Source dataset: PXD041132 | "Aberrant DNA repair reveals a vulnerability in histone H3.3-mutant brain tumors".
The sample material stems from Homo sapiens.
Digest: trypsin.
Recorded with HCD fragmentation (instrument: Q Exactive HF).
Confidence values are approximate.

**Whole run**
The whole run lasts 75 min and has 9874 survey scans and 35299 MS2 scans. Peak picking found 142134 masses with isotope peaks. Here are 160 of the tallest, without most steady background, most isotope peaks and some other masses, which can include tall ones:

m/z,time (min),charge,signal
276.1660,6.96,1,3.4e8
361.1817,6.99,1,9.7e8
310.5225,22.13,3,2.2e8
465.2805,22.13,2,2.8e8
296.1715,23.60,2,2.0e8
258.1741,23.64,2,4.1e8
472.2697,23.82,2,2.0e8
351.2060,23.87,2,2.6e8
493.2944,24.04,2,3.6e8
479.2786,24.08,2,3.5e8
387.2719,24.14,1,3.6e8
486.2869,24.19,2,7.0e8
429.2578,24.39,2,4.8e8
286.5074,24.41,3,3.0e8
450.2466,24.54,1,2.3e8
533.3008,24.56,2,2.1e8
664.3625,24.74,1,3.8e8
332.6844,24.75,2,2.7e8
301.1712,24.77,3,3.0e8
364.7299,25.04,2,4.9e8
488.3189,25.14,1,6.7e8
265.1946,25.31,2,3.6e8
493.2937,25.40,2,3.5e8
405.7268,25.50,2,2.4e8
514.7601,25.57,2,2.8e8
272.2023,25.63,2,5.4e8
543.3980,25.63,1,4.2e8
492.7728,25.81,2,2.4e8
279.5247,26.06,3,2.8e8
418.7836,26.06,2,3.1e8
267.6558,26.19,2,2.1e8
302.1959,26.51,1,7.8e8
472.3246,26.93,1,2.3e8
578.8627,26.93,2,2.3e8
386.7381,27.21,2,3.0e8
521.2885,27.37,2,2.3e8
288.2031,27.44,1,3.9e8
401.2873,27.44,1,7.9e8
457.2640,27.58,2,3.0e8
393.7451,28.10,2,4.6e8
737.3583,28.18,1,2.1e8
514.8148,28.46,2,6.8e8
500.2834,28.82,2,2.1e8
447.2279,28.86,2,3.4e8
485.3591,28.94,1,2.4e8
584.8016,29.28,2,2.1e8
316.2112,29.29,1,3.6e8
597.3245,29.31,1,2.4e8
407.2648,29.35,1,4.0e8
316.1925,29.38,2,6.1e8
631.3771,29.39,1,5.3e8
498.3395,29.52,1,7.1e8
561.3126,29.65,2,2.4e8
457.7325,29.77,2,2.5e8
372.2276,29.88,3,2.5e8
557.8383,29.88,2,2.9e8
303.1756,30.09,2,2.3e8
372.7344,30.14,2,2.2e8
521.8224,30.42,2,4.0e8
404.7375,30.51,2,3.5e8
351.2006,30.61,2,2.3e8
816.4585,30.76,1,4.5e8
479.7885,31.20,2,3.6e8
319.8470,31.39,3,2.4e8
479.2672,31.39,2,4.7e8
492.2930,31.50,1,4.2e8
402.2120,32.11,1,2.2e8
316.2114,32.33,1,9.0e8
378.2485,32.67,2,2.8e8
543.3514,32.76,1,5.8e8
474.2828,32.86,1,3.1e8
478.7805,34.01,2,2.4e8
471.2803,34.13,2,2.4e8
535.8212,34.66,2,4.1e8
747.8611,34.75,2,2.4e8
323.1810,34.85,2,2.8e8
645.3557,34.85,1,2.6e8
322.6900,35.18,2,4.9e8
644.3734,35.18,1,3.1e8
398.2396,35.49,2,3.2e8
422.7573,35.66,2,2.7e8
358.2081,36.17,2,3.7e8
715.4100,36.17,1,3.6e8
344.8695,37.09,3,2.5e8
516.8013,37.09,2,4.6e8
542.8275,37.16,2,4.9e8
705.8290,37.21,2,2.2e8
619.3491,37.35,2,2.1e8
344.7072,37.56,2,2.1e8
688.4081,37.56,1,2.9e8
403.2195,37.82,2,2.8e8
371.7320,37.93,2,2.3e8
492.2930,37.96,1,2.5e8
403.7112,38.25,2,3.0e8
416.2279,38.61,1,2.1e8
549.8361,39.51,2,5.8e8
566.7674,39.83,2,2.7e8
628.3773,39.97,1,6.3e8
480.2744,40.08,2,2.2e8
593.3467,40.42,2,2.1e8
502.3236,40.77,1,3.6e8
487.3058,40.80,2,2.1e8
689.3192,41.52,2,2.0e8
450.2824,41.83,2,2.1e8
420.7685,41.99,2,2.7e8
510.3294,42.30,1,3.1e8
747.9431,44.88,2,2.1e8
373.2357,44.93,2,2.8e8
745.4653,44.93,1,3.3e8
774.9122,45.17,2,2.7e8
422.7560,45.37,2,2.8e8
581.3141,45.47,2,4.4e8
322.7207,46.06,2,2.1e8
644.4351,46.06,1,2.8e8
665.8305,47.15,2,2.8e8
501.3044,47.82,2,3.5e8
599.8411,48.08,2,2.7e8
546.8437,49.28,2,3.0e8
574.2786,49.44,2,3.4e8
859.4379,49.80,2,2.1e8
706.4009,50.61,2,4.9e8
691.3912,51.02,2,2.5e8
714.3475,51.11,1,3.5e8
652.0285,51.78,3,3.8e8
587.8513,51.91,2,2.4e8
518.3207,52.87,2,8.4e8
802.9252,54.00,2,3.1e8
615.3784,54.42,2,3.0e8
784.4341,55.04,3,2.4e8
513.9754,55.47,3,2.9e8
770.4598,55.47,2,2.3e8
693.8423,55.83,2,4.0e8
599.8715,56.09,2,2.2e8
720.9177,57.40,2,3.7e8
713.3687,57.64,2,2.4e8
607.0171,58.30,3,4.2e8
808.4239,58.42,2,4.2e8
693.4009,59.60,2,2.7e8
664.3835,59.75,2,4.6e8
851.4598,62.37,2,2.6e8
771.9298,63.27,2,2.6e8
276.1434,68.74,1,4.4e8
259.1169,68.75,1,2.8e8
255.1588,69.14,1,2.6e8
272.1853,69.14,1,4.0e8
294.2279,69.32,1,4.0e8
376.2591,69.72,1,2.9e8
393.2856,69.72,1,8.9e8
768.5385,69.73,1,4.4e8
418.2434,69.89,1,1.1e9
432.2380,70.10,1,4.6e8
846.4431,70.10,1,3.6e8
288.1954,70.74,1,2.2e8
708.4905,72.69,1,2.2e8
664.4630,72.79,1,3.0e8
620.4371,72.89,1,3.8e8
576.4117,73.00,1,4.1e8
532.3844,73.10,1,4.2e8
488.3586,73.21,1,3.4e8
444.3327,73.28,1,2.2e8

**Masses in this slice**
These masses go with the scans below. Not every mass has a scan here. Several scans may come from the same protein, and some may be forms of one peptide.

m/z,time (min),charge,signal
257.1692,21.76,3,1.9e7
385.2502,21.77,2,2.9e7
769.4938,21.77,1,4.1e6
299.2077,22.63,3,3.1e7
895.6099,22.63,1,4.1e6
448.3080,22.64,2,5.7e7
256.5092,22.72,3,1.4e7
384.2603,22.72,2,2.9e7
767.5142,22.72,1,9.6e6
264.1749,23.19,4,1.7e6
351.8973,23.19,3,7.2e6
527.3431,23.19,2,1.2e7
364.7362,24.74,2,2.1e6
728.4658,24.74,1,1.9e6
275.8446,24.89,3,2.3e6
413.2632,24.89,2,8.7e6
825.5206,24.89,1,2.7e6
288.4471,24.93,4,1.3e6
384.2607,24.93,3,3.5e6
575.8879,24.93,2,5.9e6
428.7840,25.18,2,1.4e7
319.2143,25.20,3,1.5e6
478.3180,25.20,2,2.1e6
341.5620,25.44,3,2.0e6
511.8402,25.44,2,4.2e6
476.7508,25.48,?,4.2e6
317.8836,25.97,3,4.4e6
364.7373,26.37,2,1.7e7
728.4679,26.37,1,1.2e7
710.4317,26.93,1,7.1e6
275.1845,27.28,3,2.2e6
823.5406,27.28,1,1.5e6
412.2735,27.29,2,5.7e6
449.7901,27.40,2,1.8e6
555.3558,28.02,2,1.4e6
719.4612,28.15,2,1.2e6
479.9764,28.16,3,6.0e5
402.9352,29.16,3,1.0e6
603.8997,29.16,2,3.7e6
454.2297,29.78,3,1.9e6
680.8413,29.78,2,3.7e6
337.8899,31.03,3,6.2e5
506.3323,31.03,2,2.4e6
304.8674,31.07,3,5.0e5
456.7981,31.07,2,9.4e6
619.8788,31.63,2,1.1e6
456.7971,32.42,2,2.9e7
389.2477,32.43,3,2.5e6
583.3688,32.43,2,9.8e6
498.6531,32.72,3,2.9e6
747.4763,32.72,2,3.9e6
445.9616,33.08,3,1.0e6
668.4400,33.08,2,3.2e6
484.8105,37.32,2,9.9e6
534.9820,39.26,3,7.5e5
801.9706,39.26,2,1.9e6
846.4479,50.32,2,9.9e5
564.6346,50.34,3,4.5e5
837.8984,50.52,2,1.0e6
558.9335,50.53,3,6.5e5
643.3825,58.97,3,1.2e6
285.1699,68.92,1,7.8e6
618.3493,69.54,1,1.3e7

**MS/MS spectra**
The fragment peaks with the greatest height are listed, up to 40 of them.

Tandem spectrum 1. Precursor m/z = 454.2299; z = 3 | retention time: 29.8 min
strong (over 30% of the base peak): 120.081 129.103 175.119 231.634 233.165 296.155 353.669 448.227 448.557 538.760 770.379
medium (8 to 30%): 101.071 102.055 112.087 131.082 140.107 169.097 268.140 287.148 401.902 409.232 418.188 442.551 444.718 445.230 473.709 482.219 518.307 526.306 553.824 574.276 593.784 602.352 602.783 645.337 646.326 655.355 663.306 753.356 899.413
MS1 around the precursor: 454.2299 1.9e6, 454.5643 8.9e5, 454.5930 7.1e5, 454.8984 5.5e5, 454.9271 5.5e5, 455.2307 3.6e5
Ion assignments: 175.119 is y1+ +R | 231.634 is y3++ +MR | 296.155 is y4++ +E | 353.669 is y5++ +D | 418.188 is y6++ +E | 482.219 is y7++ +Q | 538.760 is y8++ +L | 526.306 is b4+ | 655.355 is b5+ +E | 770.379 is b6+ +D | 899.413 is b7+ +E | 593.784 is b9++ +MR | 445.230 is y3-NH3+ | 574.276 is y4-NH3+ | 287.148 is y4-H2O++ | 473.709 is y7-NH3++ | 268.140 is b2-NH3+ | 753.356 is b6-NH3+ | 101.071 is a1+ | 448.227 is parent-H2O+++ | 448.557 is parent-NH3+++ | 102.055 is imm. E | 112.087 is imm. R-NH3
Sequences that fit:
- QRLQEDEMRR	99%

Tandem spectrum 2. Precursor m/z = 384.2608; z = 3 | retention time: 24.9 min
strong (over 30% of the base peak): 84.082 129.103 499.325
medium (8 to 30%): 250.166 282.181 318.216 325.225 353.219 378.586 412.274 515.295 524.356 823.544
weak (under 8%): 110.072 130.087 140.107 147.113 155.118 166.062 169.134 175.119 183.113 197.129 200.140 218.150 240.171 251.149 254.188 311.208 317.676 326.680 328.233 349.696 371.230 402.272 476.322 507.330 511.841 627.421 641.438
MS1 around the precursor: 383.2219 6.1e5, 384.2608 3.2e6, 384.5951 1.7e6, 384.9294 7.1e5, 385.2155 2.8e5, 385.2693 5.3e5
Ion assignments: 147.113 is y1+ +K | 218.150 is y2+ +A | 402.272 is y3+ +K(prop) | 499.325 is y4+ +P | 250.166 is y4++ | 627.421 is y5+ +K | 823.544 is y7+ +PV | 412.274 is y7++ | 476.322 is y8++ +K | 511.841 is y9++ +A | 200.140 is b2+ +KA | 328.233 is b3+ +K | 524.356 is b5+ +PV | 129.103 is y1-H2O+ | 130.087 is y1-NH3+ | 183.113 is b2-NH3+ | 311.208 is b3-NH3+ | 507.330 is b5-NH3+ | 318.216 is b6-NH3++ | 378.586 is parent-NH3+++ | 325.225 is KPV internal | 353.219 is PK(prop)A internal | 84.082 is imm. K-NH3
Sequences that fit:
- KAKPVKPK(prop)AK	90%

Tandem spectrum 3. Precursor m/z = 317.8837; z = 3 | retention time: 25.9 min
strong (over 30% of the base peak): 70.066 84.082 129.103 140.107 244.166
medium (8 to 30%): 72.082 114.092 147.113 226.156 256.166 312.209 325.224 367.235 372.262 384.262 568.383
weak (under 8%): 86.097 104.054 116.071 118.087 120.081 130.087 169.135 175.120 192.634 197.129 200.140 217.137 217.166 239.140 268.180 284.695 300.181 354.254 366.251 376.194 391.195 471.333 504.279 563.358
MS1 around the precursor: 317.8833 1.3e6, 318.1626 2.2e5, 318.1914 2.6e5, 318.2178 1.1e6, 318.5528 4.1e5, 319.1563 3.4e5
Ion assignments: 147.113 is y1+ +K | 244.166 is y2+ +P | 372.262 is y3+ +K | 471.333 is y4+ +V | 568.383 is y5+ +P | 284.695 is y5++ | 256.166 is b2+ +K(prop)A | 384.262 is b3+ +K | 192.634 is b3++ | 129.103 is y1-H2O+ | 130.087 is y1-NH3+ | 226.156 is y2-H2O+ | 354.254 is y3-H2O+ | 239.140 is b2-NH3+ | 366.251 is b3-H2O+ | 367.235 is b3-NH3+ | 563.358 is b5-NH3+ | 312.209 is parent-NH3+++ | 169.135 is PV-CO internal | 197.129 is PV internal | 200.140 is AK internal | 325.224 is KPV internal | 70.066 is imm. P | 72.082 is imm. V | 84.082 is imm. K-NH3
Sequences that fit:
- K(prop)AKPVKPK	45%
- KAK(prop)PVKPK	40%
Same sequence; the site is what is uncertain.

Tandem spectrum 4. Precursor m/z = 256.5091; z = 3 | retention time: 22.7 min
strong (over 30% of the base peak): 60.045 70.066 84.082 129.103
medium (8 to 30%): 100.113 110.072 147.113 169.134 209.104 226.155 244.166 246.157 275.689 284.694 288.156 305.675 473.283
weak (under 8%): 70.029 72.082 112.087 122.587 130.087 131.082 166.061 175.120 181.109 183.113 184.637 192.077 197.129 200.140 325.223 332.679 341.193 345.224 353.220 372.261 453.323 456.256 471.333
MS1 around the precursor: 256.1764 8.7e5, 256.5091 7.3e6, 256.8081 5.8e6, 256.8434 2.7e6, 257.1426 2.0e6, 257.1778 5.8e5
Relative to scan 2, this peptide measures about 383.26 Da lighter. Shared peaks include scan 2's y1+. Moved by the same mass, divided by the ion's charge: that scan's y5+ to 244.166 (y2+ here), y8++ to 284.694 (y5++ here).
Ion assignments: 147.113 is y1+ +K | 244.166 is y2+ +P | 122.587 is y2++ | 372.261 is y3+ +K | 471.333 is y4+ +V | 284.694 is y5++ +P | 200.140 is b2+ +AK | 129.103 is y1-H2O+ | 130.087 is y1-NH3+ | 226.155 is y2-H2O+ | 453.323 is y4-H2O+ | 183.113 is b2-NH3+ | 325.223 is KPV internal | 70.066 is imm. P | 72.082 is imm. V | 84.082 is imm. K-NH3
Sequences that fit:
- AKPVKPK	99%

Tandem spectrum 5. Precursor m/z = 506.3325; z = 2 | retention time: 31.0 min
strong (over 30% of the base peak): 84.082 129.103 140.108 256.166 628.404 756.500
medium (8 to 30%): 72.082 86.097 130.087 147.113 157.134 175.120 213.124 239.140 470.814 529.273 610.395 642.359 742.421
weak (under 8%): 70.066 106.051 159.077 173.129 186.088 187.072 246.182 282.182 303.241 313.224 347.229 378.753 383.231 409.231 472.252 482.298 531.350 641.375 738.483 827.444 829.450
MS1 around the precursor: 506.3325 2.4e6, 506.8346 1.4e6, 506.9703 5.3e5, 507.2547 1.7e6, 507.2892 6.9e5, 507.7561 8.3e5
Ion assignments: 147.113 is y1+ +K | 246.182 is y2+ +V | 347.229 is y3+ +T | 531.350 is y4+ +K(prop) | 628.404 is y5+ +P | 756.500 is y6+ +K | 378.753 is y6++ | 470.814 is y7++ +K(prop) | 256.166 is b2+ +AK(prop) | 129.103 is y1-H2O+ | 130.087 is y1-NH3+ | 610.395 is y5-H2O+ | 738.483 is y6-H2O+ | 239.140 is b2-NH3+ | 282.182 is PK(prop) internal | 313.224 is K(prop)K internal | 383.231 is PK(prop)T internal | 482.298 is PK(prop)TV internal | 70.066 is imm. P | 72.082 is imm. V | 84.082 is imm. K-NH3
Sequences that fit:
- AK(prop)KPK(prop)TVK	90%

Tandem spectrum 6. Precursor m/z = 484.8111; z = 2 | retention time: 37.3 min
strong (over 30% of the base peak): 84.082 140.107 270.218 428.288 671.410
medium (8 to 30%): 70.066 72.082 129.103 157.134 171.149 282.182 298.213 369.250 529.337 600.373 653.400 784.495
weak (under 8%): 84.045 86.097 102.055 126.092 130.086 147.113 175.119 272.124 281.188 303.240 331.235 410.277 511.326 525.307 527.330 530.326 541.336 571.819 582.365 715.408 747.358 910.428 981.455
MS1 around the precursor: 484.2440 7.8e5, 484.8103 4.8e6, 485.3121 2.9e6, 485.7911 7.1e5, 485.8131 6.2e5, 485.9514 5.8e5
Ion assignments: 147.113 is y1+ +K | 331.235 is y2+ +K(prop) | 428.288 is y3+ +P | 529.337 is y4+ +T | 600.373 is y5+ +A | 671.410 is y6+ +A | 784.495 is y7+ +L | 298.213 is b2+ +K(prop)L | 369.250 is b3+ +A | 541.336 is b5+ +AT | 129.103 is y1-H2O+ | 130.086 is y1-NH3+ | 410.277 is y3-H2O+ | 511.326 is y4-H2O+ | 582.365 is y5-H2O+ | 653.400 is y6-H2O+ | 281.188 is b2-NH3+ | 157.134 is a1+ | 270.218 is a2+ | 282.182 is PK(prop) internal | 70.066 is imm. P | 84.082 is imm. K-NH3 | 86.097 is imm. L/I
Sequences that fit:
- K(prop)LAATPK(prop)K	90%

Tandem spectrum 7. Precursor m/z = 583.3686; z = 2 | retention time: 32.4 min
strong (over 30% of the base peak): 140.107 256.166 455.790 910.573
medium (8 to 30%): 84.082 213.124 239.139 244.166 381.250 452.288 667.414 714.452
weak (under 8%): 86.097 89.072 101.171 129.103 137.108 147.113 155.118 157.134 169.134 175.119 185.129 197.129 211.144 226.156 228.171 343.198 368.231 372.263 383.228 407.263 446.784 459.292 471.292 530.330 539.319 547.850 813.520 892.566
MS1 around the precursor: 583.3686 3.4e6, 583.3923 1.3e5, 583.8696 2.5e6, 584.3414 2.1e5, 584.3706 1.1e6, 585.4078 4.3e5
Ion assignments: 147.113 is y1+ +K | 244.166 is y2+ +P | 372.263 is y3+ +K | 459.292 is y4+ +S | 530.330 is y5+ +A | 714.452 is y6+ +K(prop) | 813.520 is y7+ +V | 407.263 is y7++ | 910.573 is y8+ +P | 455.790 is y8++ | 547.850 is y9++ +K(prop) | 256.166 is b2+ +AK(prop) | 452.288 is b4+ +PV | 129.103 is y1-H2O+ | 226.156 is y2-H2O+ | 892.566 is y8-H2O+ | 446.784 is y8-H2O++ | 239.139 is b2-NH3+ | 228.171 is a2+ | 169.134 is PV-CO internal | 197.129 is PV internal | 343.198 is K(prop)AS internal | 381.250 is K(prop)PV internal | 471.292 is K(prop)ASK internal | 539.319 is PVK(prop)AS internal | 667.414 is PVK(prop)ASK internal | 84.082 is imm. K-NH3
Sequences that fit:
- AK(prop)PVK(prop)ASKPK	90%

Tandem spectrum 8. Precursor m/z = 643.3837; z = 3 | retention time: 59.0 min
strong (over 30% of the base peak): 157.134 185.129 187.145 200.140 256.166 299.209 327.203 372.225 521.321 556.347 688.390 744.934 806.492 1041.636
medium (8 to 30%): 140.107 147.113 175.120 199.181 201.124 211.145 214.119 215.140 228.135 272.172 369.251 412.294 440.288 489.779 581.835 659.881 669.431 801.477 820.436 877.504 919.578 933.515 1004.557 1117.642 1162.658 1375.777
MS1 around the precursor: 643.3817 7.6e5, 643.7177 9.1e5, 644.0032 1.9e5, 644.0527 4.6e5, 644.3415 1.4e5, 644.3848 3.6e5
Ion assignments: 147.113 is y1+ +K | 372.225 is y4+ +PGA | 556.347 is y5+ +K(prop) | 669.431 is y6+ +I | 806.492 is y7+ +H | 919.578 is y8+ +I | 1162.658 is y10+ +DQ | 581.835 is y10++ | 659.881 is y12++ +GV | 1375.777 is y13+ +G | 688.390 is y13++ | 744.934 is y14++ +L | 801.477 is y15++ +I | 185.129 is b2+ +LA | 256.166 is b3+ +A | 327.203 is b4+ +A | 440.288 is b5+ +I | 200.140 is y2-H2O+ | 201.124 is y2-NH3+ | 157.134 is a2+ | 299.209 is a4+ | 412.294 is a5+ | 214.119 is AAA internal | 228.135 is LGG internal | 369.251 is AAIL internal
Sequences that fit:
- LAAAILGGVDQIHIK(prop)PGAK	90%

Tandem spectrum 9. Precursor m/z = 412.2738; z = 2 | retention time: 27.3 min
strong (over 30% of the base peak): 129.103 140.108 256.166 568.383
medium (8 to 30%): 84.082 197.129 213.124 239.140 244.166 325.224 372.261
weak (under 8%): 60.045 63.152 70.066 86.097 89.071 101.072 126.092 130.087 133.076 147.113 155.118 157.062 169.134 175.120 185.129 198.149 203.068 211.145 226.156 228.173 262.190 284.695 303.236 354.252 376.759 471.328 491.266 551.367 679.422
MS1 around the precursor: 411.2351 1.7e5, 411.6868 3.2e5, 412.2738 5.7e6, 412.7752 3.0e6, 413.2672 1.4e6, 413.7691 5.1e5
Against scan 4, this peptide measures about 56.03 Da heavier. Recurring here: that scan's y1+, y2+, y3+, y4+ and y5++. Shifted by that mass: that scan's b2+ to 256.166.
Ion assignments: 147.113 is y1+ +K | 244.166 is y2+ +P | 372.261 is y3+ +K | 471.328 is y4+ +V | 568.383 is y5+ +P | 284.695 is y5++ | 376.759 is y6++ +K(prop) | 256.166 is b2+ +AK(prop) | 129.103 is y1-H2O+ | 130.087 is y1-NH3+ | 226.156 is y2-H2O+ | 354.252 is y3-H2O+ | 239.140 is b2-NH3+ | 228.173 is a2+ | 325.224 is a3+ | 169.134 is PV-CO internal | 197.129 is PV internal | 70.066 is imm. P | 84.082 is imm. K-NH3
Sequences that fit:
- AK(prop)PVKPK	90%

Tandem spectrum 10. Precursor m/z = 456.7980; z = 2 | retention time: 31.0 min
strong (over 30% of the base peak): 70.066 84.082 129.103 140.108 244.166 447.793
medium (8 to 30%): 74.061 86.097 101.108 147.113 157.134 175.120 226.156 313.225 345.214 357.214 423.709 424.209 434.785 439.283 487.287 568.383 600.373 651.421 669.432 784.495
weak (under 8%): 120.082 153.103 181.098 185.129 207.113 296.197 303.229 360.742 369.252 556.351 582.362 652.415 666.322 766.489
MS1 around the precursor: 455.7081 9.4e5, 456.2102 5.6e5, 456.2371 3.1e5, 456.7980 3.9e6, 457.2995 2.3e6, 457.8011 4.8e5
Ion assignments: 147.113 is y1+ +K | 244.166 is y2+ +P | 345.214 is y3+ +T | 487.287 is y5+ +AA | 600.373 is y6+ +L | 784.495 is y7+ +K(prop) | 313.225 is b2+ +KK(prop) | 568.383 is b5+ +LAA | 669.432 is b6+ +T | 766.489 is b7+ +P | 129.103 is y1-H2O+ | 226.156 is y2-H2O+ | 582.362 is y6-H2O+ | 296.197 is b2-NH3+ | 651.421 is b6-H2O+ | 101.108 is a1+ | 447.793 is parent-H2O++ | 157.134 is LA-CO internal | 185.129 is LA internal | 357.214 is LAAT internal | 369.252 is K(prop)LA internal | 70.066 is imm. P | 74.061 is imm. T | 84.082 is imm. K-NH3 | 86.097 is imm. L/I
Sequences that fit:
- KK(prop)LAATPK	85%
- K(prop)KLAATPK	5%
Same sequence; the site is what is uncertain.

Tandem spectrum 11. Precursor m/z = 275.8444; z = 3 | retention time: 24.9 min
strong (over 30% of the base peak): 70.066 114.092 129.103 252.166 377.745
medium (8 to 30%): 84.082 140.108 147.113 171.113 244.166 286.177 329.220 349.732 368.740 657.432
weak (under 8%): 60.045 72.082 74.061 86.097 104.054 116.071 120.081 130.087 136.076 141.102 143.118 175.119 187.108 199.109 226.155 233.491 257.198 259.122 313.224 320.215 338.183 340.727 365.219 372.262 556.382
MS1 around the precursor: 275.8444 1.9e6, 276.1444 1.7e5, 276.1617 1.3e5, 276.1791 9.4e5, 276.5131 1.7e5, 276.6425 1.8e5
Ion assignments: 147.113 is y1+ +K | 74.061 is y1++ | 244.166 is y2+ +P | 372.262 is y3+ +K | 556.382 is y4+ +K(prop) | 657.432 is y5+ +T | 329.220 is y5++ | 377.745 is y6++ +P | 252.166 is y6+++ | 129.103 is y1-H2O+ | 130.087 is y1-NH3+ | 226.155 is y2-H2O+ | 320.215 is y5-H2O++ | 368.740 is y6-H2O++ | 141.102 is a2+ | 171.113 is PT-CO internal | 199.109 is PT internal | 286.177 is TK(prop) internal | 313.224 is K(prop)K internal | 70.066 is imm. P | 84.082 is imm. K-NH3
Sequences that fit:
- APTK(prop)KPK	85%

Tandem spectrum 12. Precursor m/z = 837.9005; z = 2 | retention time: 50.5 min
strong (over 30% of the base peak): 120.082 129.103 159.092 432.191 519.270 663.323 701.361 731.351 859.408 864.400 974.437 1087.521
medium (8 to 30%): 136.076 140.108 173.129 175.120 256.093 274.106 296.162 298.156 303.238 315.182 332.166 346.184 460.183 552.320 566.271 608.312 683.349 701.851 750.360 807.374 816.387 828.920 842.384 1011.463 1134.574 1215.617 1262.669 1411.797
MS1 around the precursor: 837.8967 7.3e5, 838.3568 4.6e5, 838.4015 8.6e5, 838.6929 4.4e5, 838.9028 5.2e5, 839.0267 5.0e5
Ion assignments: 175.120 is y1+ +R | 519.270 is y4+ +WTG | 731.351 is y6+ +PD | 859.408 is y7+ +Q | 974.437 is y8+ +D | 1087.521 is y9+ +L | 1215.617 is y10+ +K | 608.312 is y10++ | 274.106 is b3+ +ASD | 460.183 is b4+ +W | 701.361 is b6+ +KL | 816.387 is b7+ +D | 315.182 is y3-H2O+ | 842.384 is y7-NH3+ | 256.093 is b3-H2O+ | 683.349 is b6-H2O+ | 432.191 is a4+ | 159.092 is imm. W
Sequences that fit:
- ASDWKLDQPDWTGR	99%

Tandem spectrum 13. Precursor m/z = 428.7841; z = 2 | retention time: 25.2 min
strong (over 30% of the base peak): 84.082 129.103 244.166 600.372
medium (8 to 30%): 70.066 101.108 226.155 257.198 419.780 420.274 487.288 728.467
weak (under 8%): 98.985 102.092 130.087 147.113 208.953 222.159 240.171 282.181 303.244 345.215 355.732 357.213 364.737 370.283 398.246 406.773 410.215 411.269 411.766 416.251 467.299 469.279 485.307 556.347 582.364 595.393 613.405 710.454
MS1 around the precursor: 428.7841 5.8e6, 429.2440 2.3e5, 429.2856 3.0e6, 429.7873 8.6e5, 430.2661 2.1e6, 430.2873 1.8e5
Against scan 10, this peptide measures about 56.03 Da lighter. Recurring here: that scan's y1+, y2+, y3+, y5+ and y6+. Shifted by that mass: that scan's b2+ to 257.198, b6+ to 613.405, b7+ to 710.454, y7+ to 728.467.
Ion assignments: 147.113 is y1+ +K | 244.166 is y2+ +P | 345.215 is y3+ +T | 416.251 is y4+ +A | 487.288 is y5+ +A | 600.372 is y6+ +L | 728.467 is y7+ +K | 364.737 is y7++ | 257.198 is b2+ +KK | 370.283 is b3+ +L | 613.405 is b6+ +AAT | 710.454 is b7+ +P | 355.732 is b7++ | 129.103 is y1-H2O+ | 130.087 is y1-NH3+ | 226.155 is y2-H2O+ | 469.279 is y5-H2O+ | 582.364 is y6-H2O+ | 240.171 is b2-NH3+ | 595.393 is b6-H2O+ | 101.108 is a1+ | 419.780 is parent-H2O++ | 420.274 is parent-NH3++ | 357.213 is LAAT internal | 70.066 is imm. P | 84.082 is imm. K-NH3
Sequences that fit:
- KKLAATPK	99%

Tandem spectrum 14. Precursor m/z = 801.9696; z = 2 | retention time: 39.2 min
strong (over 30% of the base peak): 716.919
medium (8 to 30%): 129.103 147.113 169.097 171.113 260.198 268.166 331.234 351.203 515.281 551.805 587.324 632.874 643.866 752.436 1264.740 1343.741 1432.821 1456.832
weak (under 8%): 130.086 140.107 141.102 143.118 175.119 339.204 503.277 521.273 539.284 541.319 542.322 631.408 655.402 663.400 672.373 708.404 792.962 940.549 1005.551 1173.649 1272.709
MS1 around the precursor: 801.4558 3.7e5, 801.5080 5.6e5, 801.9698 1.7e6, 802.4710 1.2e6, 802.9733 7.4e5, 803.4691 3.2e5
Ion assignments: 147.113 is y1+ +K | 260.198 is y2+ +L | 331.234 is y3+ +A | 940.549 is y9+ | 1264.740 is y12+ +PAR | 632.874 is y12++ | 1432.821 is y14+ +PA | 716.919 is y14++ | 752.436 is y15++ +A | 171.113 is b2+ +VA | 268.166 is b3+ +P | 339.204 is b4+ +A | 663.400 is b7+ +PAR | 1272.709 is b13+ | 1343.741 is b14+ +A | 672.373 is b14++ | 1456.832 is b15+ +L | 129.103 is y1-H2O+ | 130.086 is y1-NH3+ | 708.404 is y14-NH3++ | 143.118 is a2+ | 792.962 is parent-H2O++ | 141.102 is AP-CO internal | 169.097 is AP internal
Sequences that fit:
- VAPAPARPSGPSK(prop)ALK	90%

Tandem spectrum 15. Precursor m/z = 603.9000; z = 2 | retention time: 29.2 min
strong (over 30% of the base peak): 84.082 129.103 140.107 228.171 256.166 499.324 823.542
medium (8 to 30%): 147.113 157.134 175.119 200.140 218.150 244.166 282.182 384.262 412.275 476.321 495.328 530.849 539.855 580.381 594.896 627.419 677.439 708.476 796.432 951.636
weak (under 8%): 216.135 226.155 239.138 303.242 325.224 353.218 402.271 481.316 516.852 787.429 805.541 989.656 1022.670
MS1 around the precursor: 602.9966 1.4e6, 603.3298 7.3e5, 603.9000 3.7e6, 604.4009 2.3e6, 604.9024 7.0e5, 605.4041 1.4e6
Compared with scan 2, the neutral mass is about 56.02 Da heavier. Recurring here: scan 2's y1+, y2+, y3+, y4+, y5+, y7+, y7++ and y8++. Moved by the same mass: that scan's b2+ to 256.166, b3+ to 384.262, b5+ to 580.381.
Ion assignments: 147.113 is y1+ +K | 218.150 is y2+ +A | 402.271 is y3+ +K(prop) | 499.324 is y4+ +P | 627.419 is y5+ +K | 823.542 is y7+ +PV | 412.275 is y7++ | 951.636 is y8+ +K | 476.321 is y8++ | 1022.670 is y9+ +A | 256.166 is b2+ +K(prop)A | 384.262 is b3+ +K | 481.316 is b4+ +P | 580.381 is b5+ +V | 708.476 is b6+ +K | 989.656 is b8+ +PK(prop) | 495.328 is b8++ | 530.849 is b9++ +A | 129.103 is y1-H2O+ | 200.140 is y2-H2O+ | 239.138 is b2-NH3+ | 282.182 is b5-NH3++ | 157.134 is a1+ | 228.171 is a2+ | 594.896 is parent-H2O++ | 226.155 is KP internal | 325.224 is KPV internal | 353.218 is PK(prop)A internal | 677.439 is PVKPK(prop)A internal | 84.082 is imm. K-NH3
Sequences that fit:
- K(prop)AKPVKPK(prop)AK	85%

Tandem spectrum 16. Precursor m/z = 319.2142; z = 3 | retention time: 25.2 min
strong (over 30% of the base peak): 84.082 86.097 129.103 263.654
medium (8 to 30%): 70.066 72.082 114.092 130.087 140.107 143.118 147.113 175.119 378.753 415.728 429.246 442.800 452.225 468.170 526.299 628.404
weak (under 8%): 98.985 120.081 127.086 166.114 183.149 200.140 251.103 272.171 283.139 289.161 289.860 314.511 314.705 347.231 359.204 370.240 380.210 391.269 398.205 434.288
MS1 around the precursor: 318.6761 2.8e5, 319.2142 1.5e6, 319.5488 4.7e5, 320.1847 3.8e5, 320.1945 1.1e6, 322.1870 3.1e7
Relative to scan 5, the neutral mass is about 56.03 Da lighter. The peaks in common include that scan's y1+, y3+, y5+ and y6++. Shifted by that mass, divided by the ion's charge: that scan's b2+ to 200.140, y7++ to 442.800.
Ion assignments: 147.113 is y1+ +K | 347.231 is y3+ +TV | 628.404 is y5+ +PK(prop) | 314.705 is y5++ | 378.753 is y6++ +K | 442.800 is y7++ +K | 200.140 is b2+ +AK | 129.103 is y1-H2O+ | 130.087 is y1-NH3+ | 370.240 is y6-NH3++ | 434.288 is y7-NH3++ | 70.066 is imm. P | 72.082 is imm. V | 84.082 is imm. K-NH3
Sequences that fit:
- AKKPK(prop)TVK	90%

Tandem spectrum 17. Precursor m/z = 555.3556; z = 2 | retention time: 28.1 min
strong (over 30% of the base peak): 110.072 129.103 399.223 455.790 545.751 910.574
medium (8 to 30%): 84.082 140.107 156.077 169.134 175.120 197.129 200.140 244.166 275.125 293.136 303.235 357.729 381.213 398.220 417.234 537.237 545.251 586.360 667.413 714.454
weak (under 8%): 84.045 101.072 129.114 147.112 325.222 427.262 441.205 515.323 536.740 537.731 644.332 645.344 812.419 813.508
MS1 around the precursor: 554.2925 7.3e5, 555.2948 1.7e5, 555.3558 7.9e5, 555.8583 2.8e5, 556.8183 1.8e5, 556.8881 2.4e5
Relative to scan 7, the neutral mass is about 56.03 Da lighter. Shared peaks include scan 7's y1+, y2+, y6+, y8+ and y8++. Shifted by that mass: scan 7's b2+ to 200.140.
Ion assignments: 147.112 is y1+ +K | 244.166 is y2+ +P | 515.323 is y4+ +SK(prop) | 586.360 is y5+ +A | 714.454 is y6+ +K | 357.729 is y6++ | 910.574 is y8+ +PV | 455.790 is y8++ | 200.140 is b2+ +AK | 129.103 is y1-H2O+ | 325.222 is KPV internal | 667.413 is PVKASK(prop) internal | 84.082 is imm. K-NH3
Sequences that fit:
- AKPVKASK(prop)PK	85%

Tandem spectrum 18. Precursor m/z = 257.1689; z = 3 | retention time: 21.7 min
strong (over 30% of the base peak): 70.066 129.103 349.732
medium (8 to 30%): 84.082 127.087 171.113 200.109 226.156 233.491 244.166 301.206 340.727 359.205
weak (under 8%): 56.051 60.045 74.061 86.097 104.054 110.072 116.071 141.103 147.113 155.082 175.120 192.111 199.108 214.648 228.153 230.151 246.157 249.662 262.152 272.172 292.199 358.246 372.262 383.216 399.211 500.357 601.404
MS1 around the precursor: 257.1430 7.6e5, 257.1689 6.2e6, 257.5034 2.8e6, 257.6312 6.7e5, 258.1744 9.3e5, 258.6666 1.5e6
Relative to scan 11, the neutral mass is about 56.03 Da lighter. The peaks in common include that scan's y1+, y1++, y2+ and y3+. Shifted by that mass, divided by the ion's charge: scan 11's y4+ to 500.357, y5+ to 601.404, y5++ to 301.206, y6++ to 349.732, y6+++ to 233.491.
Ion assignments: 147.113 is y1+ +K | 74.061 is y1++ | 244.166 is y2+ +P | 372.262 is y3+ +K | 500.357 is y4+ +K | 601.404 is y5+ +T | 301.206 is y5++ | 349.732 is y6++ +P | 233.491 is y6+++ | 129.103 is y1-H2O+ | 226.156 is y2-H2O+ | 292.199 is y5-H2O++ | 340.727 is y6-H2O++ | 141.103 is a2+ | 171.113 is PT-CO internal | 199.108 is PT internal | 230.151 is TK internal | 358.246 is TKK internal | 70.066 is imm. P | 84.082 is imm. K-NH3
Sequences that fit:
- APTKKPK	99%

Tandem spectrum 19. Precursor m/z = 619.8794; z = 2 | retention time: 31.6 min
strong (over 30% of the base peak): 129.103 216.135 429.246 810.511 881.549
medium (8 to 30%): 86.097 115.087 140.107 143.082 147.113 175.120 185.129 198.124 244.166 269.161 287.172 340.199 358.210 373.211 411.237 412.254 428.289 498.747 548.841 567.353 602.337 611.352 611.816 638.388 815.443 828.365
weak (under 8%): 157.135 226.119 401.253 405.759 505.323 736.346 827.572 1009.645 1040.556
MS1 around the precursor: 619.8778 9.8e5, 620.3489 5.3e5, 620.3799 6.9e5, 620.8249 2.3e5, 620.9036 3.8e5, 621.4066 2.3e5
Ion assignments: 147.113 is y1+ +K | 244.166 is y2+ +P | 428.289 is y3+ +K(prop) | 810.511 is y6+ +PTK(prop) | 405.759 is y6++ | 881.549 is y7+ +A | 1009.645 is y8+ +K | 505.323 is y8++ | 548.841 is y9++ +S | 143.082 is b2+ +AA | 358.210 is b4+ +SK | 429.246 is b5+ +A | 129.103 is y1-H2O+ | 340.199 is b4-H2O+ | 411.237 is b5-H2O+ | 115.087 is a2+ | 401.253 is a5+ | 198.124 is SK-H2O internal | 216.135 is SK internal | 269.161 is ASK-H2O internal | 287.172 is ASK internal | 567.353 is PTK(prop)K(prop) internal
Sequences that fit:
- AASKAPTK(prop)K(prop)PK	90%

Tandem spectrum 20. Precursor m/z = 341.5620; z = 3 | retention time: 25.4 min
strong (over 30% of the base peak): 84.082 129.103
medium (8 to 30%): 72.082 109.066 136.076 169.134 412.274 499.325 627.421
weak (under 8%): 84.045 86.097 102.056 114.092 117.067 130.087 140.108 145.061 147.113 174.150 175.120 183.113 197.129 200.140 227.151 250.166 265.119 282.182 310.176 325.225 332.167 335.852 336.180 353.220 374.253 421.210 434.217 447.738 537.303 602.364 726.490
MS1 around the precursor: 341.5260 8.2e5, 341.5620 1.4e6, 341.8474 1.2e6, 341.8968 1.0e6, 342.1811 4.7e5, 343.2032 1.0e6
Against scan 2, this peptide measures about 128.10 Da lighter. Shared peaks include scan 2's y1+, y4+, y4++, y5+ and y7++. Moved by the same mass: that scan's b3+ to 200.140 (b2+ here).
Ion assignments: 147.113 is y1+ +K | 499.325 is y4+ +PK(prop)A | 250.166 is y4++ | 627.421 is y5+ +K | 726.490 is y6+ +V | 412.274 is y7++ +P | 200.140 is b2+ +AK | 129.103 is y1-H2O+ | 130.087 is y1-NH3+ | 183.113 is b2-NH3+ | 325.225 is KPV internal | 353.220 is PK(prop)A internal | 72.082 is imm. V | 84.082 is imm. K-NH3
Sequences that fit:
- AKPVKPK(prop)AK	85%

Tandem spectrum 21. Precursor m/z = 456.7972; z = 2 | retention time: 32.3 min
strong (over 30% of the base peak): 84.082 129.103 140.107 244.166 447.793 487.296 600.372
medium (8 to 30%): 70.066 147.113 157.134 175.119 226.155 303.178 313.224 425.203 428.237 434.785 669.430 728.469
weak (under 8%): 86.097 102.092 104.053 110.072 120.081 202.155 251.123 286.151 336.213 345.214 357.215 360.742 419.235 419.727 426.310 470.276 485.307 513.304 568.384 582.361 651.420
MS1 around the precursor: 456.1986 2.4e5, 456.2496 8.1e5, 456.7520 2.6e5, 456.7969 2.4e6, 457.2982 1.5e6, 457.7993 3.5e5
Same precursor as scan 10. A modification may sit on another residue here, which would move the fragments between the two sites. The peaks in common include that scan's b2+, b5+, b6+, y1+, y2+, y3+ and y6+.
Ion assignments: 147.113 is y1+ +K | 244.166 is y2+ +P | 345.214 is y3+ +T | 600.372 is y6+ +LAA | 728.469 is y7+ +K | 313.224 is b2+ +K(prop)K | 426.310 is b3+ +L | 568.384 is b5+ +AA | 669.430 is b6+ +T | 129.103 is y1-H2O+ | 226.155 is y2-H2O+ | 582.361 is y6-H2O+ | 651.420 is b6-H2O+ | 157.134 is a1+ | 447.793 is parent-H2O++ | 357.215 is LAAT internal | 70.066 is imm. P | 84.082 is imm. K-NH3 | 86.097 is imm. L/I
Sequences that fit:
- K(prop)KLAATPK	80%
- (prop)-KKLAATPK	5%
Same sequence; the site is what is uncertain.

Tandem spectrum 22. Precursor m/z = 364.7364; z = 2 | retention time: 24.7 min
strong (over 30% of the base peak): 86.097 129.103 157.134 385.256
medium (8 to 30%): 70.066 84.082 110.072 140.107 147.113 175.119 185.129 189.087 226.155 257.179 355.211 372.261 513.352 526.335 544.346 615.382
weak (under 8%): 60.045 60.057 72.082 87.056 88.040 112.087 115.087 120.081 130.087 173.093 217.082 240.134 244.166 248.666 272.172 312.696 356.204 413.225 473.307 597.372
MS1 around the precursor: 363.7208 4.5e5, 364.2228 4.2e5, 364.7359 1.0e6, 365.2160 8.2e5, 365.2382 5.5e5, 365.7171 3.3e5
Ion assignments: 147.113 is y1+ +K | 372.261 is y3+ +PK | 473.307 is y4+ +T | 544.346 is y5+ +A | 615.382 is y6+ +A | 185.129 is b2+ +LA | 129.103 is y1-H2O+ | 130.087 is y1-NH3+ | 526.335 is y5-H2O+ | 597.372 is y6-H2O+ | 157.134 is a2+ | 173.093 is AT internal | 226.155 is PK internal | 70.066 is imm. P | 84.082 is imm. K-NH3 | 86.097 is imm. L/I
Sequences that fit:
- LAATPKK	98%

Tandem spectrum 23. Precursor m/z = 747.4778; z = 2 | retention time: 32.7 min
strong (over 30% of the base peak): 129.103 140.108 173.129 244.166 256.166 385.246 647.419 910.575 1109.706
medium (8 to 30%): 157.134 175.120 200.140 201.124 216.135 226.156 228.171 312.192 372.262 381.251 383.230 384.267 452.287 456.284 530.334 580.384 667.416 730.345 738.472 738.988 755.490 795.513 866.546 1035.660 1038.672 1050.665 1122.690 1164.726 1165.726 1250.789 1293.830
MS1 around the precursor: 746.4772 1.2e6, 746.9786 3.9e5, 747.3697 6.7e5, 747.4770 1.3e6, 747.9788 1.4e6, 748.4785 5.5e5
Relative to scan 7, the neutral mass is about 328.22 Da heavier. Shared peaks include that scan's y2+, y3+, y5+ and y8+.
Ion assignments: 244.166 is y2+ +PK | 372.262 is y3+ +K | 530.334 is y5+ +AS | 910.575 is y8+ +PVK(prop) | 1038.672 is y9+ +K | 1109.706 is y10+ +A | 1293.830 is y11+ +K(prop) | 647.419 is y11++ | 201.124 is b2+ +TV | 385.246 is b3+ +K(prop) | 456.284 is b4+ +A | 1035.660 is b9+ | 1122.690 is b10+ +S | 1250.789 is b11+ +K | 129.103 is y1-H2O+ | 226.156 is y2-H2O+ | 795.513 is y7-H2O+ | 173.129 is a2+ | 738.472 is parent-H2O++ | 200.140 is AK internal | 216.135 is SK internal | 228.171 is K(prop)A-CO internal | 256.166 is K(prop)A internal | 381.251 is PVK(prop) internal | 452.287 is PVK(prop)A internal | 667.416 is PVK(prop)ASK internal
Sequences that fit:
- TVK(prop)AKPVK(prop)ASKPK	90%

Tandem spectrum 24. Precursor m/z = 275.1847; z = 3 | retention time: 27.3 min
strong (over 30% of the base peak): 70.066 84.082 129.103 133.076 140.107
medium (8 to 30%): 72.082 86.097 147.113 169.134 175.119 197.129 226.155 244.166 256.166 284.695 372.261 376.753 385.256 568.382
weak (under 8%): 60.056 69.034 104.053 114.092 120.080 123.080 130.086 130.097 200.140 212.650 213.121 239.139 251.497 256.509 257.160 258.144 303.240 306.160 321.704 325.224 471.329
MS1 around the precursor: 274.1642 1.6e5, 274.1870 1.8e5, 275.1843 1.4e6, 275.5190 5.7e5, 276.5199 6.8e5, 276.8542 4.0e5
The same neutral mass as scan 9, in a different charge state and at about the same time. Shared peaks include scan 9's b2+, y1+, y2+, y3+, y4+, y5+, y5++ and y6++.
Ion assignments: 147.113 is y1+ +K | 244.166 is y2+ +P | 372.261 is y3+ +K | 471.329 is y4+ +V | 568.382 is y5+ +P | 284.695 is y5++ | 376.753 is y6++ +K(prop) | 256.166 is b2+ +AK(prop) | 129.103 is y1-H2O+ | 130.086 is y1-NH3+ | 226.155 is y2-H2O+ | 239.139 is b2-NH3+ | 325.224 is a3+ | 70.066 is imm. P | 72.082 is imm. V | 84.082 is imm. K-NH3
Sequences that fit:
- AK(prop)PVKPK	90%

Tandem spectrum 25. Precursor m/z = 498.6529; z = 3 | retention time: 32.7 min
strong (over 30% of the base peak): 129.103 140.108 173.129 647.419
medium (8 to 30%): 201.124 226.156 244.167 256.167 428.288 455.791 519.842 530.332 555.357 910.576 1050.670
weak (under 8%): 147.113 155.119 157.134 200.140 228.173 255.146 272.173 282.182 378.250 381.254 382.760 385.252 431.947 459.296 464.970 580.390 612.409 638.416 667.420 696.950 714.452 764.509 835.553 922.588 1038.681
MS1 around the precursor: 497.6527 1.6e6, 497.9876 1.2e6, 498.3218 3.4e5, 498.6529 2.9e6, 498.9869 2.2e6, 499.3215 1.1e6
Same neutral mass as scan 23, at another charge and at about the same time. The peaks in common include that scan's b2+, y2+, y5+, y8+, y9+ and y11++.
Ion assignments: 147.113 is y1+ +K | 244.167 is y2+ +P | 459.296 is y4+ +SK | 530.332 is y5+ +A | 714.452 is y6+ +K(prop) | 910.576 is y8+ +PV | 455.791 is y8++ | 1038.681 is y9+ +K | 519.842 is y9++ | 555.357 is y10++ +A | 647.419 is y11++ +K(prop) | 431.947 is y11+++ | 696.950 is y12++ +V | 464.970 is y12+++ | 201.124 is b2+ +TV | 129.103 is y1-H2O+ | 226.156 is y2-H2O+ | 638.416 is y11-H2O++ | 173.129 is a2+ | 200.140 is AK internal | 228.173 is K(prop)A-CO internal | 256.167 is K(prop)A internal | 381.254 is PVK(prop) internal | 667.420 is PVK(prop)ASK internal
Sequences that fit:
- TVK(prop)AKPVK(prop)ASKPK	90%

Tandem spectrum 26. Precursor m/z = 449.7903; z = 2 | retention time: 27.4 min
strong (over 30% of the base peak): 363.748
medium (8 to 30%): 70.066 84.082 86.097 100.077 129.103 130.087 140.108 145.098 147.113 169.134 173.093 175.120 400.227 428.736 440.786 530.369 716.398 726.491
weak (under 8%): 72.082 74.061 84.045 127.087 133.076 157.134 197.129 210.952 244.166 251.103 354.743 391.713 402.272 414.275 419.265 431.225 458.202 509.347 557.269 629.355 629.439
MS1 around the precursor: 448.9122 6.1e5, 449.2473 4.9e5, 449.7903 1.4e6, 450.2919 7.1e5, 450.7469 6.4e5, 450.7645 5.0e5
Ion assignments: 147.113 is y1+ +K | 402.272 is y3+ +K(prop)A | 530.369 is y4+ +K | 629.439 is y5+ +V | 726.491 is y6+ +P | 363.748 is y6++ | 414.275 is y7++ +T | 173.093 is b2+ +AT | 129.103 is y1-H2O+ | 130.087 is y1-NH3+ | 145.098 is a2+ | 440.786 is parent-H2O++ | 169.134 is PV-CO internal | 197.129 is PV internal | 509.347 is PVKK(prop) internal | 70.066 is imm. P | 72.082 is imm. V | 74.061 is imm. T | 84.082 is imm. K-NH3
Sequences that fit:
- ATPVKK(prop)AK	85%

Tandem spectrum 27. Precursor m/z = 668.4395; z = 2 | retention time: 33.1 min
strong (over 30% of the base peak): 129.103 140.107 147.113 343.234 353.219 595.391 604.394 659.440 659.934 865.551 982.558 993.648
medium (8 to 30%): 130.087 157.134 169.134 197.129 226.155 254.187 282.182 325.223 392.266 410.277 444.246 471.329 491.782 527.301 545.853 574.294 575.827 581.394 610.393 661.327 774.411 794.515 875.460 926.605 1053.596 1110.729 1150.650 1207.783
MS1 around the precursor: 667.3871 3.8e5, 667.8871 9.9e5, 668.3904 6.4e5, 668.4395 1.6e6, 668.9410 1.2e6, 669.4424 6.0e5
Ion assignments: 147.113 is y1+ +K | 343.234 is y3+ +PV | 471.329 is y4+ +K | 926.605 is y8+ | 1110.729 is y9+ +K(prop) | 1207.783 is y10+ +P | 604.394 is y10++ | 226.155 is b2+ +KP | 410.277 is b3+ +K(prop) | 610.393 is b5+ +TV | 794.515 is b6+ +K(prop) | 865.551 is b7+ +A | 993.648 is b8+ +K | 545.853 is b9++ +P | 595.391 is b10++ +V | 129.103 is y1-H2O+ | 130.087 is y1-NH3+ | 325.223 is y3-H2O+ | 392.266 is b3-H2O+ | 659.440 is parent-H2O++ | 659.934 is parent-NH3++ | 169.134 is PV-CO internal | 197.129 is PV internal | 254.187 is PK(prop)-CO internal | 282.182 is PK(prop) internal
Sequences that fit:
- KPK(prop)TVK(prop)AKPVK	90%

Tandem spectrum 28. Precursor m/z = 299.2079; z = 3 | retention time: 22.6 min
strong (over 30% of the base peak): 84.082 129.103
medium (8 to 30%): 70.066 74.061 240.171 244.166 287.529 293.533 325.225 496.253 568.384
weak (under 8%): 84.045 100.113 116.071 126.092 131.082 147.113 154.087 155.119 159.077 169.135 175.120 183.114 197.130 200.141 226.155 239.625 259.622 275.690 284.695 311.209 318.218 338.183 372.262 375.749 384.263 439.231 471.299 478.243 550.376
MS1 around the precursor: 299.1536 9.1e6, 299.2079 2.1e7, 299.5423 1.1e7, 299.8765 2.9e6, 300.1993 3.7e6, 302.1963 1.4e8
Against scan 4, the neutral mass is about 128.10 Da heavier. Shared peaks include scan 4's y1+, y2+, y3+ and y5++.
Ion assignments: 147.113 is y1+ +K | 74.061 is y1++ | 244.166 is y2+ +P | 372.262 is y3+ +K | 568.384 is y5+ +PV | 284.695 is y5++ | 384.263 is y7++ +AK | 200.141 is b2+ +KA | 129.103 is y1-H2O+ | 226.155 is y2-H2O+ | 375.749 is y7-NH3++ | 183.114 is b2-NH3+ | 311.209 is b3-NH3+ | 318.218 is b6-NH3++ | 293.533 is parent-NH3+++ | 325.225 is KPV internal | 70.066 is imm. P | 84.082 is imm. K-NH3
Sequences that fit:
- KAKPVKPK	99%

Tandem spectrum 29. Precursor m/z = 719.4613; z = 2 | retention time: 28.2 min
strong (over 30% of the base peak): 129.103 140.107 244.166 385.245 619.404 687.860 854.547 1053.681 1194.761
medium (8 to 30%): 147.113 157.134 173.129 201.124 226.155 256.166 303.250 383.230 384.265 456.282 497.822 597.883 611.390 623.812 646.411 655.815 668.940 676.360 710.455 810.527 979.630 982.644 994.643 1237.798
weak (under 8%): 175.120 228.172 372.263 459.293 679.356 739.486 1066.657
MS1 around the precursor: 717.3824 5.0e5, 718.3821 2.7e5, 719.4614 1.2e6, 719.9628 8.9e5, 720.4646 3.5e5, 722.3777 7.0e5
Compared with scan 25, this peptide measures about 56.03 Da lighter. Recurring here: that scan's b2+, y1+, y2+ and y4+. Moved by the same mass, divided by the ion's charge: that scan's y8+ to 854.547, y9+ to 982.644, y11++ to 619.404, y12++ to 668.940.
Ion assignments: 147.113 is y1+ +K | 244.166 is y2+ +P | 372.263 is y3+ +K | 459.293 is y4+ +S | 854.547 is y8+ | 982.644 is y9+ +K | 1053.681 is y10+ +A | 1237.798 is y11+ +K(prop) | 619.404 is y11++ | 668.940 is y12++ +V | 201.124 is b2+ +TV | 385.245 is b3+ +K(prop) | 456.282 is b4+ +A | 979.630 is b9+ | 1066.657 is b10+ +S | 1194.761 is b11+ +K | 597.883 is b11++ | 646.411 is b12++ +P | 129.103 is y1-H2O+ | 226.155 is y2-H2O+ | 739.486 is y7-H2O+ | 173.129 is a2+ | 710.455 is parent-H2O++ | 228.172 is VK internal | 256.166 is K(prop)A internal | 611.390 is PVKASK internal
Sequences that fit:
- TVK(prop)AKPVKASKPK	90%

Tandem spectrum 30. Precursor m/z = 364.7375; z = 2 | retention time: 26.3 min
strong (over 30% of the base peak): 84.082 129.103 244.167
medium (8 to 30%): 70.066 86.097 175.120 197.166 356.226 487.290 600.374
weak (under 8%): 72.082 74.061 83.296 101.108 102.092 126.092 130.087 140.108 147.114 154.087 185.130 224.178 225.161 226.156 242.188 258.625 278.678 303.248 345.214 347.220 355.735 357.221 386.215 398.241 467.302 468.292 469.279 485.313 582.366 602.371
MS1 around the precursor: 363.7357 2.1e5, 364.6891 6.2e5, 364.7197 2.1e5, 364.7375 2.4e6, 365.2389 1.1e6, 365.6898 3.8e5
Against scan 13, this peptide measures about 128.09 Da lighter. Shared peaks include that scan's y1+, y2+, y3+, y5+ and y6+. Moved by the same mass: scan 13's b3+ to 242.188 (b2+ here), b6+ to 485.313 (b5+ here), b7+ to 582.366 (b6+ here).
Ion assignments: 147.114 is y1+ +K | 244.167 is y2+ +P | 345.214 is y3+ +T | 487.290 is y5+ +AA | 600.374 is y6+ +L | 242.188 is b2+ +KL | 485.313 is b5+ +AAT | 582.366 is b6+ +P | 129.103 is y1-H2O+ | 130.087 is y1-NH3+ | 226.156 is y2-H2O+ | 398.241 is y4-H2O+ | 469.279 is y5-H2O+ | 224.178 is b2-H2O+ | 225.161 is b2-NH3+ | 467.302 is b5-H2O+ | 101.108 is a1+ | 355.735 is parent-H2O++ | 356.226 is parent-NH3++ | 185.130 is LA internal | 70.066 is imm. P | 74.061 is imm. T | 84.082 is imm. K-NH3 | 86.097 is imm. L/I
Sequences that fit:
- KLAATPK	99%

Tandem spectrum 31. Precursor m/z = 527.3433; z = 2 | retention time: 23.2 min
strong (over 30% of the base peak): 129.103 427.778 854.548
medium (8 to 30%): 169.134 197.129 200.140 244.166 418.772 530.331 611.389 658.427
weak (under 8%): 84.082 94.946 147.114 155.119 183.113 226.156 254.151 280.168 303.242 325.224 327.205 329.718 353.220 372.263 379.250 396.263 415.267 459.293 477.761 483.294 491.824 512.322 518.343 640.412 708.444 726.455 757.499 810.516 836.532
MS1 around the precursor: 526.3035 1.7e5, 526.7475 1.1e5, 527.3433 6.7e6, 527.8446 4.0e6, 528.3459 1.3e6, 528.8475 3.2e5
Compared with scan 17, the neutral mass is about 56.02 Da lighter. Recurring here: scan 17's b2+, y1+ and y2+. Shifted by that mass, divided by the ion's charge: that scan's y4+ to 459.293, y5+ to 530.331, y6+ to 658.427, y6++ to 329.718, y8+ to 854.548.
Ion assignments: 147.114 is y1+ +K | 244.166 is y2+ +P | 372.263 is y3+ +K | 459.293 is y4+ +S | 530.331 is y5+ +A | 658.427 is y6+ +K | 329.718 is y6++ | 757.499 is y7+ +V | 379.250 is y7++ | 854.548 is y8+ +P | 427.778 is y8++ | 491.824 is y9++ +K | 200.140 is b2+ +AK | 396.263 is b4+ +PV | 810.516 is b8+ | 129.103 is y1-H2O+ | 226.156 is y2-H2O+ | 512.322 is y5-H2O+ | 640.412 is y6-H2O+ | 836.532 is y8-H2O+ | 418.772 is y8-H2O++ | 183.113 is b2-NH3+ | 280.168 is b3-NH3+ | 518.343 is parent-H2O++ | 169.134 is PV-CO internal | 197.129 is PV internal | 325.224 is KPV internal | 415.267 is KASK internal | 483.294 is PVKAS internal | 611.389 is PVKASK internal | 84.082 is imm. K-NH3
Sequences that fit:
- AKPVKASKPK	99%

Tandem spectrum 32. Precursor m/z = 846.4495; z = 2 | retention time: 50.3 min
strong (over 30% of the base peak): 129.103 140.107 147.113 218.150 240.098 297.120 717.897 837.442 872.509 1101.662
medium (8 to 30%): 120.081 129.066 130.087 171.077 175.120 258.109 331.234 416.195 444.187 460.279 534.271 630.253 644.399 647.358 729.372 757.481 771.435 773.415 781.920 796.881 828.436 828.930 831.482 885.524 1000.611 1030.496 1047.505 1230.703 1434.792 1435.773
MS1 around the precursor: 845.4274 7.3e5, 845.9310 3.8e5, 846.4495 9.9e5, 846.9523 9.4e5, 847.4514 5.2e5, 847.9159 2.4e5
Ion assignments: 147.113 is y1+ +K | 218.150 is y2+ +A | 331.234 is y3+ +I | 460.279 is y4+ +E | 644.399 is y5+ +K(prop) | 757.481 is y6+ +I | 872.509 is y7+ +D | 1000.611 is y8+ +K | 1101.662 is y9+ +T | 1230.703 is y10+ +E | 1434.792 is y12+ +GF | 717.897 is y12++ | 781.920 is y13++ +Q | 258.109 is b2+ +EQ | 129.103 is y1-H2O+ | 130.087 is y1-NH3+ | 773.415 is y13-NH3++ | 240.098 is b2-H2O+ | 297.120 is b3-H2O+ | 444.187 is b4-H2O+ | 1030.496 is b9-H2O+ | 729.372 is b12-NH3++ | 837.442 is parent-H2O++ | 120.081 is imm. F
Sequences that fit:
- EQGFETKDIK(prop)EIAK	90%

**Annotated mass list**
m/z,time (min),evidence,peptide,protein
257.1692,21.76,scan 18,APTKKPK,H1-0
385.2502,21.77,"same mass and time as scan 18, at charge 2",APTKKPK,H1-0
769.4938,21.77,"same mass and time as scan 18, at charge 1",APTKKPK,H1-0
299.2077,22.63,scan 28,KAKPVKPK,H1-0
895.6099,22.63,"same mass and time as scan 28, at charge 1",KAKPVKPK,H1-0
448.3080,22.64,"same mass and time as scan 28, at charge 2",KAKPVKPK,H1-0
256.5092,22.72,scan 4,AKPVKPK,H1-0
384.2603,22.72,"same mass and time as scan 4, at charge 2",AKPVKPK,H1-0
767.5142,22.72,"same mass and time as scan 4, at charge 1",AKPVKPK,H1-0
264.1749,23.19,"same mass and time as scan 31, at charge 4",AKPVKASKPK,H1-0
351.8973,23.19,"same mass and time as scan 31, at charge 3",AKPVKASKPK,H1-0
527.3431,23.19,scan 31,AKPVKASKPK,H1-0
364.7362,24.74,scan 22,LAATPKK,H1-0
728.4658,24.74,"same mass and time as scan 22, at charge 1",LAATPKK,H1-0
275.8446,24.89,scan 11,APTK(prop)KPK,H1-0
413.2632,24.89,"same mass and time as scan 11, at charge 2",APTK(prop)KPK,H1-0
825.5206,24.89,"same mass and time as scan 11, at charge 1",APTK(prop)KPK,H1-0
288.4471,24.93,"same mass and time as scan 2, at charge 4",KAKPVKPK(prop)AK,H1-0
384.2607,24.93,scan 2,KAKPVKPK(prop)AK,H1-0
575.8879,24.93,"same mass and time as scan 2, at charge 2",KAKPVKPK(prop)AK,H1-0
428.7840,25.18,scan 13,KKLAATPK,H1-0
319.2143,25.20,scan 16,AKKPK(prop)TVK,H1-0
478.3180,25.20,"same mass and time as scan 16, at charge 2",AKKPK(prop)TVK,H1-0
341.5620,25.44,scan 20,AKPVKPK(prop)AK,H1-0
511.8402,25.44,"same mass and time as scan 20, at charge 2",AKPVKPK(prop)AK,H1-0
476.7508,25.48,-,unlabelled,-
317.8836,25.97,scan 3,K(prop)AKPVKPK (site uncertain),H1-0
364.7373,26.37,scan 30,KLAATPK,H1-0
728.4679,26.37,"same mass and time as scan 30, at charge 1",KLAATPK,H1-0
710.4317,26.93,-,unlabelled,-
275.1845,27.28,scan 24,AK(prop)PVKPK,H1-0
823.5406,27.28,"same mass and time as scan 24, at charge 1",AK(prop)PVKPK,H1-0
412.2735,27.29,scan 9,AK(prop)PVKPK,H1-0
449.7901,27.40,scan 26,ATPVKK(prop)AK,H1-0
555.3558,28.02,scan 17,AKPVKASK(prop)PK,H1-0
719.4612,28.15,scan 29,TVK(prop)AKPVKASKPK,H1-0
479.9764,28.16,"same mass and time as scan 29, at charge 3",TVK(prop)AKPVKASKPK,H1-0
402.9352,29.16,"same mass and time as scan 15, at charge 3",K(prop)AKPVKPK(prop)AK,H1-0
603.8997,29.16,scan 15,K(prop)AKPVKPK(prop)AK,H1-0
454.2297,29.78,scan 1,QRLQEDEMRR,UBXN1
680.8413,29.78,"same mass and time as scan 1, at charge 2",QRLQEDEMRR,UBXN1
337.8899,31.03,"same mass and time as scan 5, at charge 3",AK(prop)KPK(prop)TVK,H1-0
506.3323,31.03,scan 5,AK(prop)KPK(prop)TVK,H1-0
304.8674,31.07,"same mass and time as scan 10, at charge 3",KK(prop)LAATPK (site uncertain),H1-0
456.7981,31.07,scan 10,KK(prop)LAATPK (site uncertain),H1-0
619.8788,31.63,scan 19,AASKAPTK(prop)K(prop)PK,H1-0
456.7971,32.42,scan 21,K(prop)KLAATPK (site uncertain),H1-0
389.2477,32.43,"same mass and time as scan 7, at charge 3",AK(prop)PVK(prop)ASKPK,H1-0
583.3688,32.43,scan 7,AK(prop)PVK(prop)ASKPK,H1-0
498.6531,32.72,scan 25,TVK(prop)AKPVK(prop)ASKPK,H1-0
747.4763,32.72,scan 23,TVK(prop)AKPVK(prop)ASKPK,H1-0
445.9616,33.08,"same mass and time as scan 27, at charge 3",KPK(prop)TVK(prop)AKPVK,H1-0
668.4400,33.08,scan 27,KPK(prop)TVK(prop)AKPVK,H1-0
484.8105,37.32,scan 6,K(prop)LAATPK(prop)K,H1-0
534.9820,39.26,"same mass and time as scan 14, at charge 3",VAPAPARPSGPSK(prop)ALK,ARCN1
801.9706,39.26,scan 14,VAPAPARPSGPSK(prop)ALK,ARCN1
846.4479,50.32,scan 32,EQGFETKDIK(prop)EIAK,ADK
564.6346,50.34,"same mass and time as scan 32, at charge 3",EQGFETKDIK(prop)EIAK,ADK
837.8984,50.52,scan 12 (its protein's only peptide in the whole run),ASDWKLDQPDWTGR,NECAP1 (rests on one peptide)
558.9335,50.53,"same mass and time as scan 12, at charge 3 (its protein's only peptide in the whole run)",ASDWKLDQPDWTGR,NECAP1 (rests on one peptide)
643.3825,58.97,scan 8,LAAAILGGVDQIHIK(prop)PGAK,FBL
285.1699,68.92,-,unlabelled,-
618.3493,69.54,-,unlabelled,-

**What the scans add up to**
- Scans 2, 3, 4, 5, 6, 7, 9, 10, 11, 13, 15, 16, 17, 18, 19, 20, 21, 22, 23, 24, 25, 26, 27, 28, 29, 30 and 31: 15 peptides of Histone H1.0 (H1-0, P07305). These scans cover residues 129-184 of its 194 residues.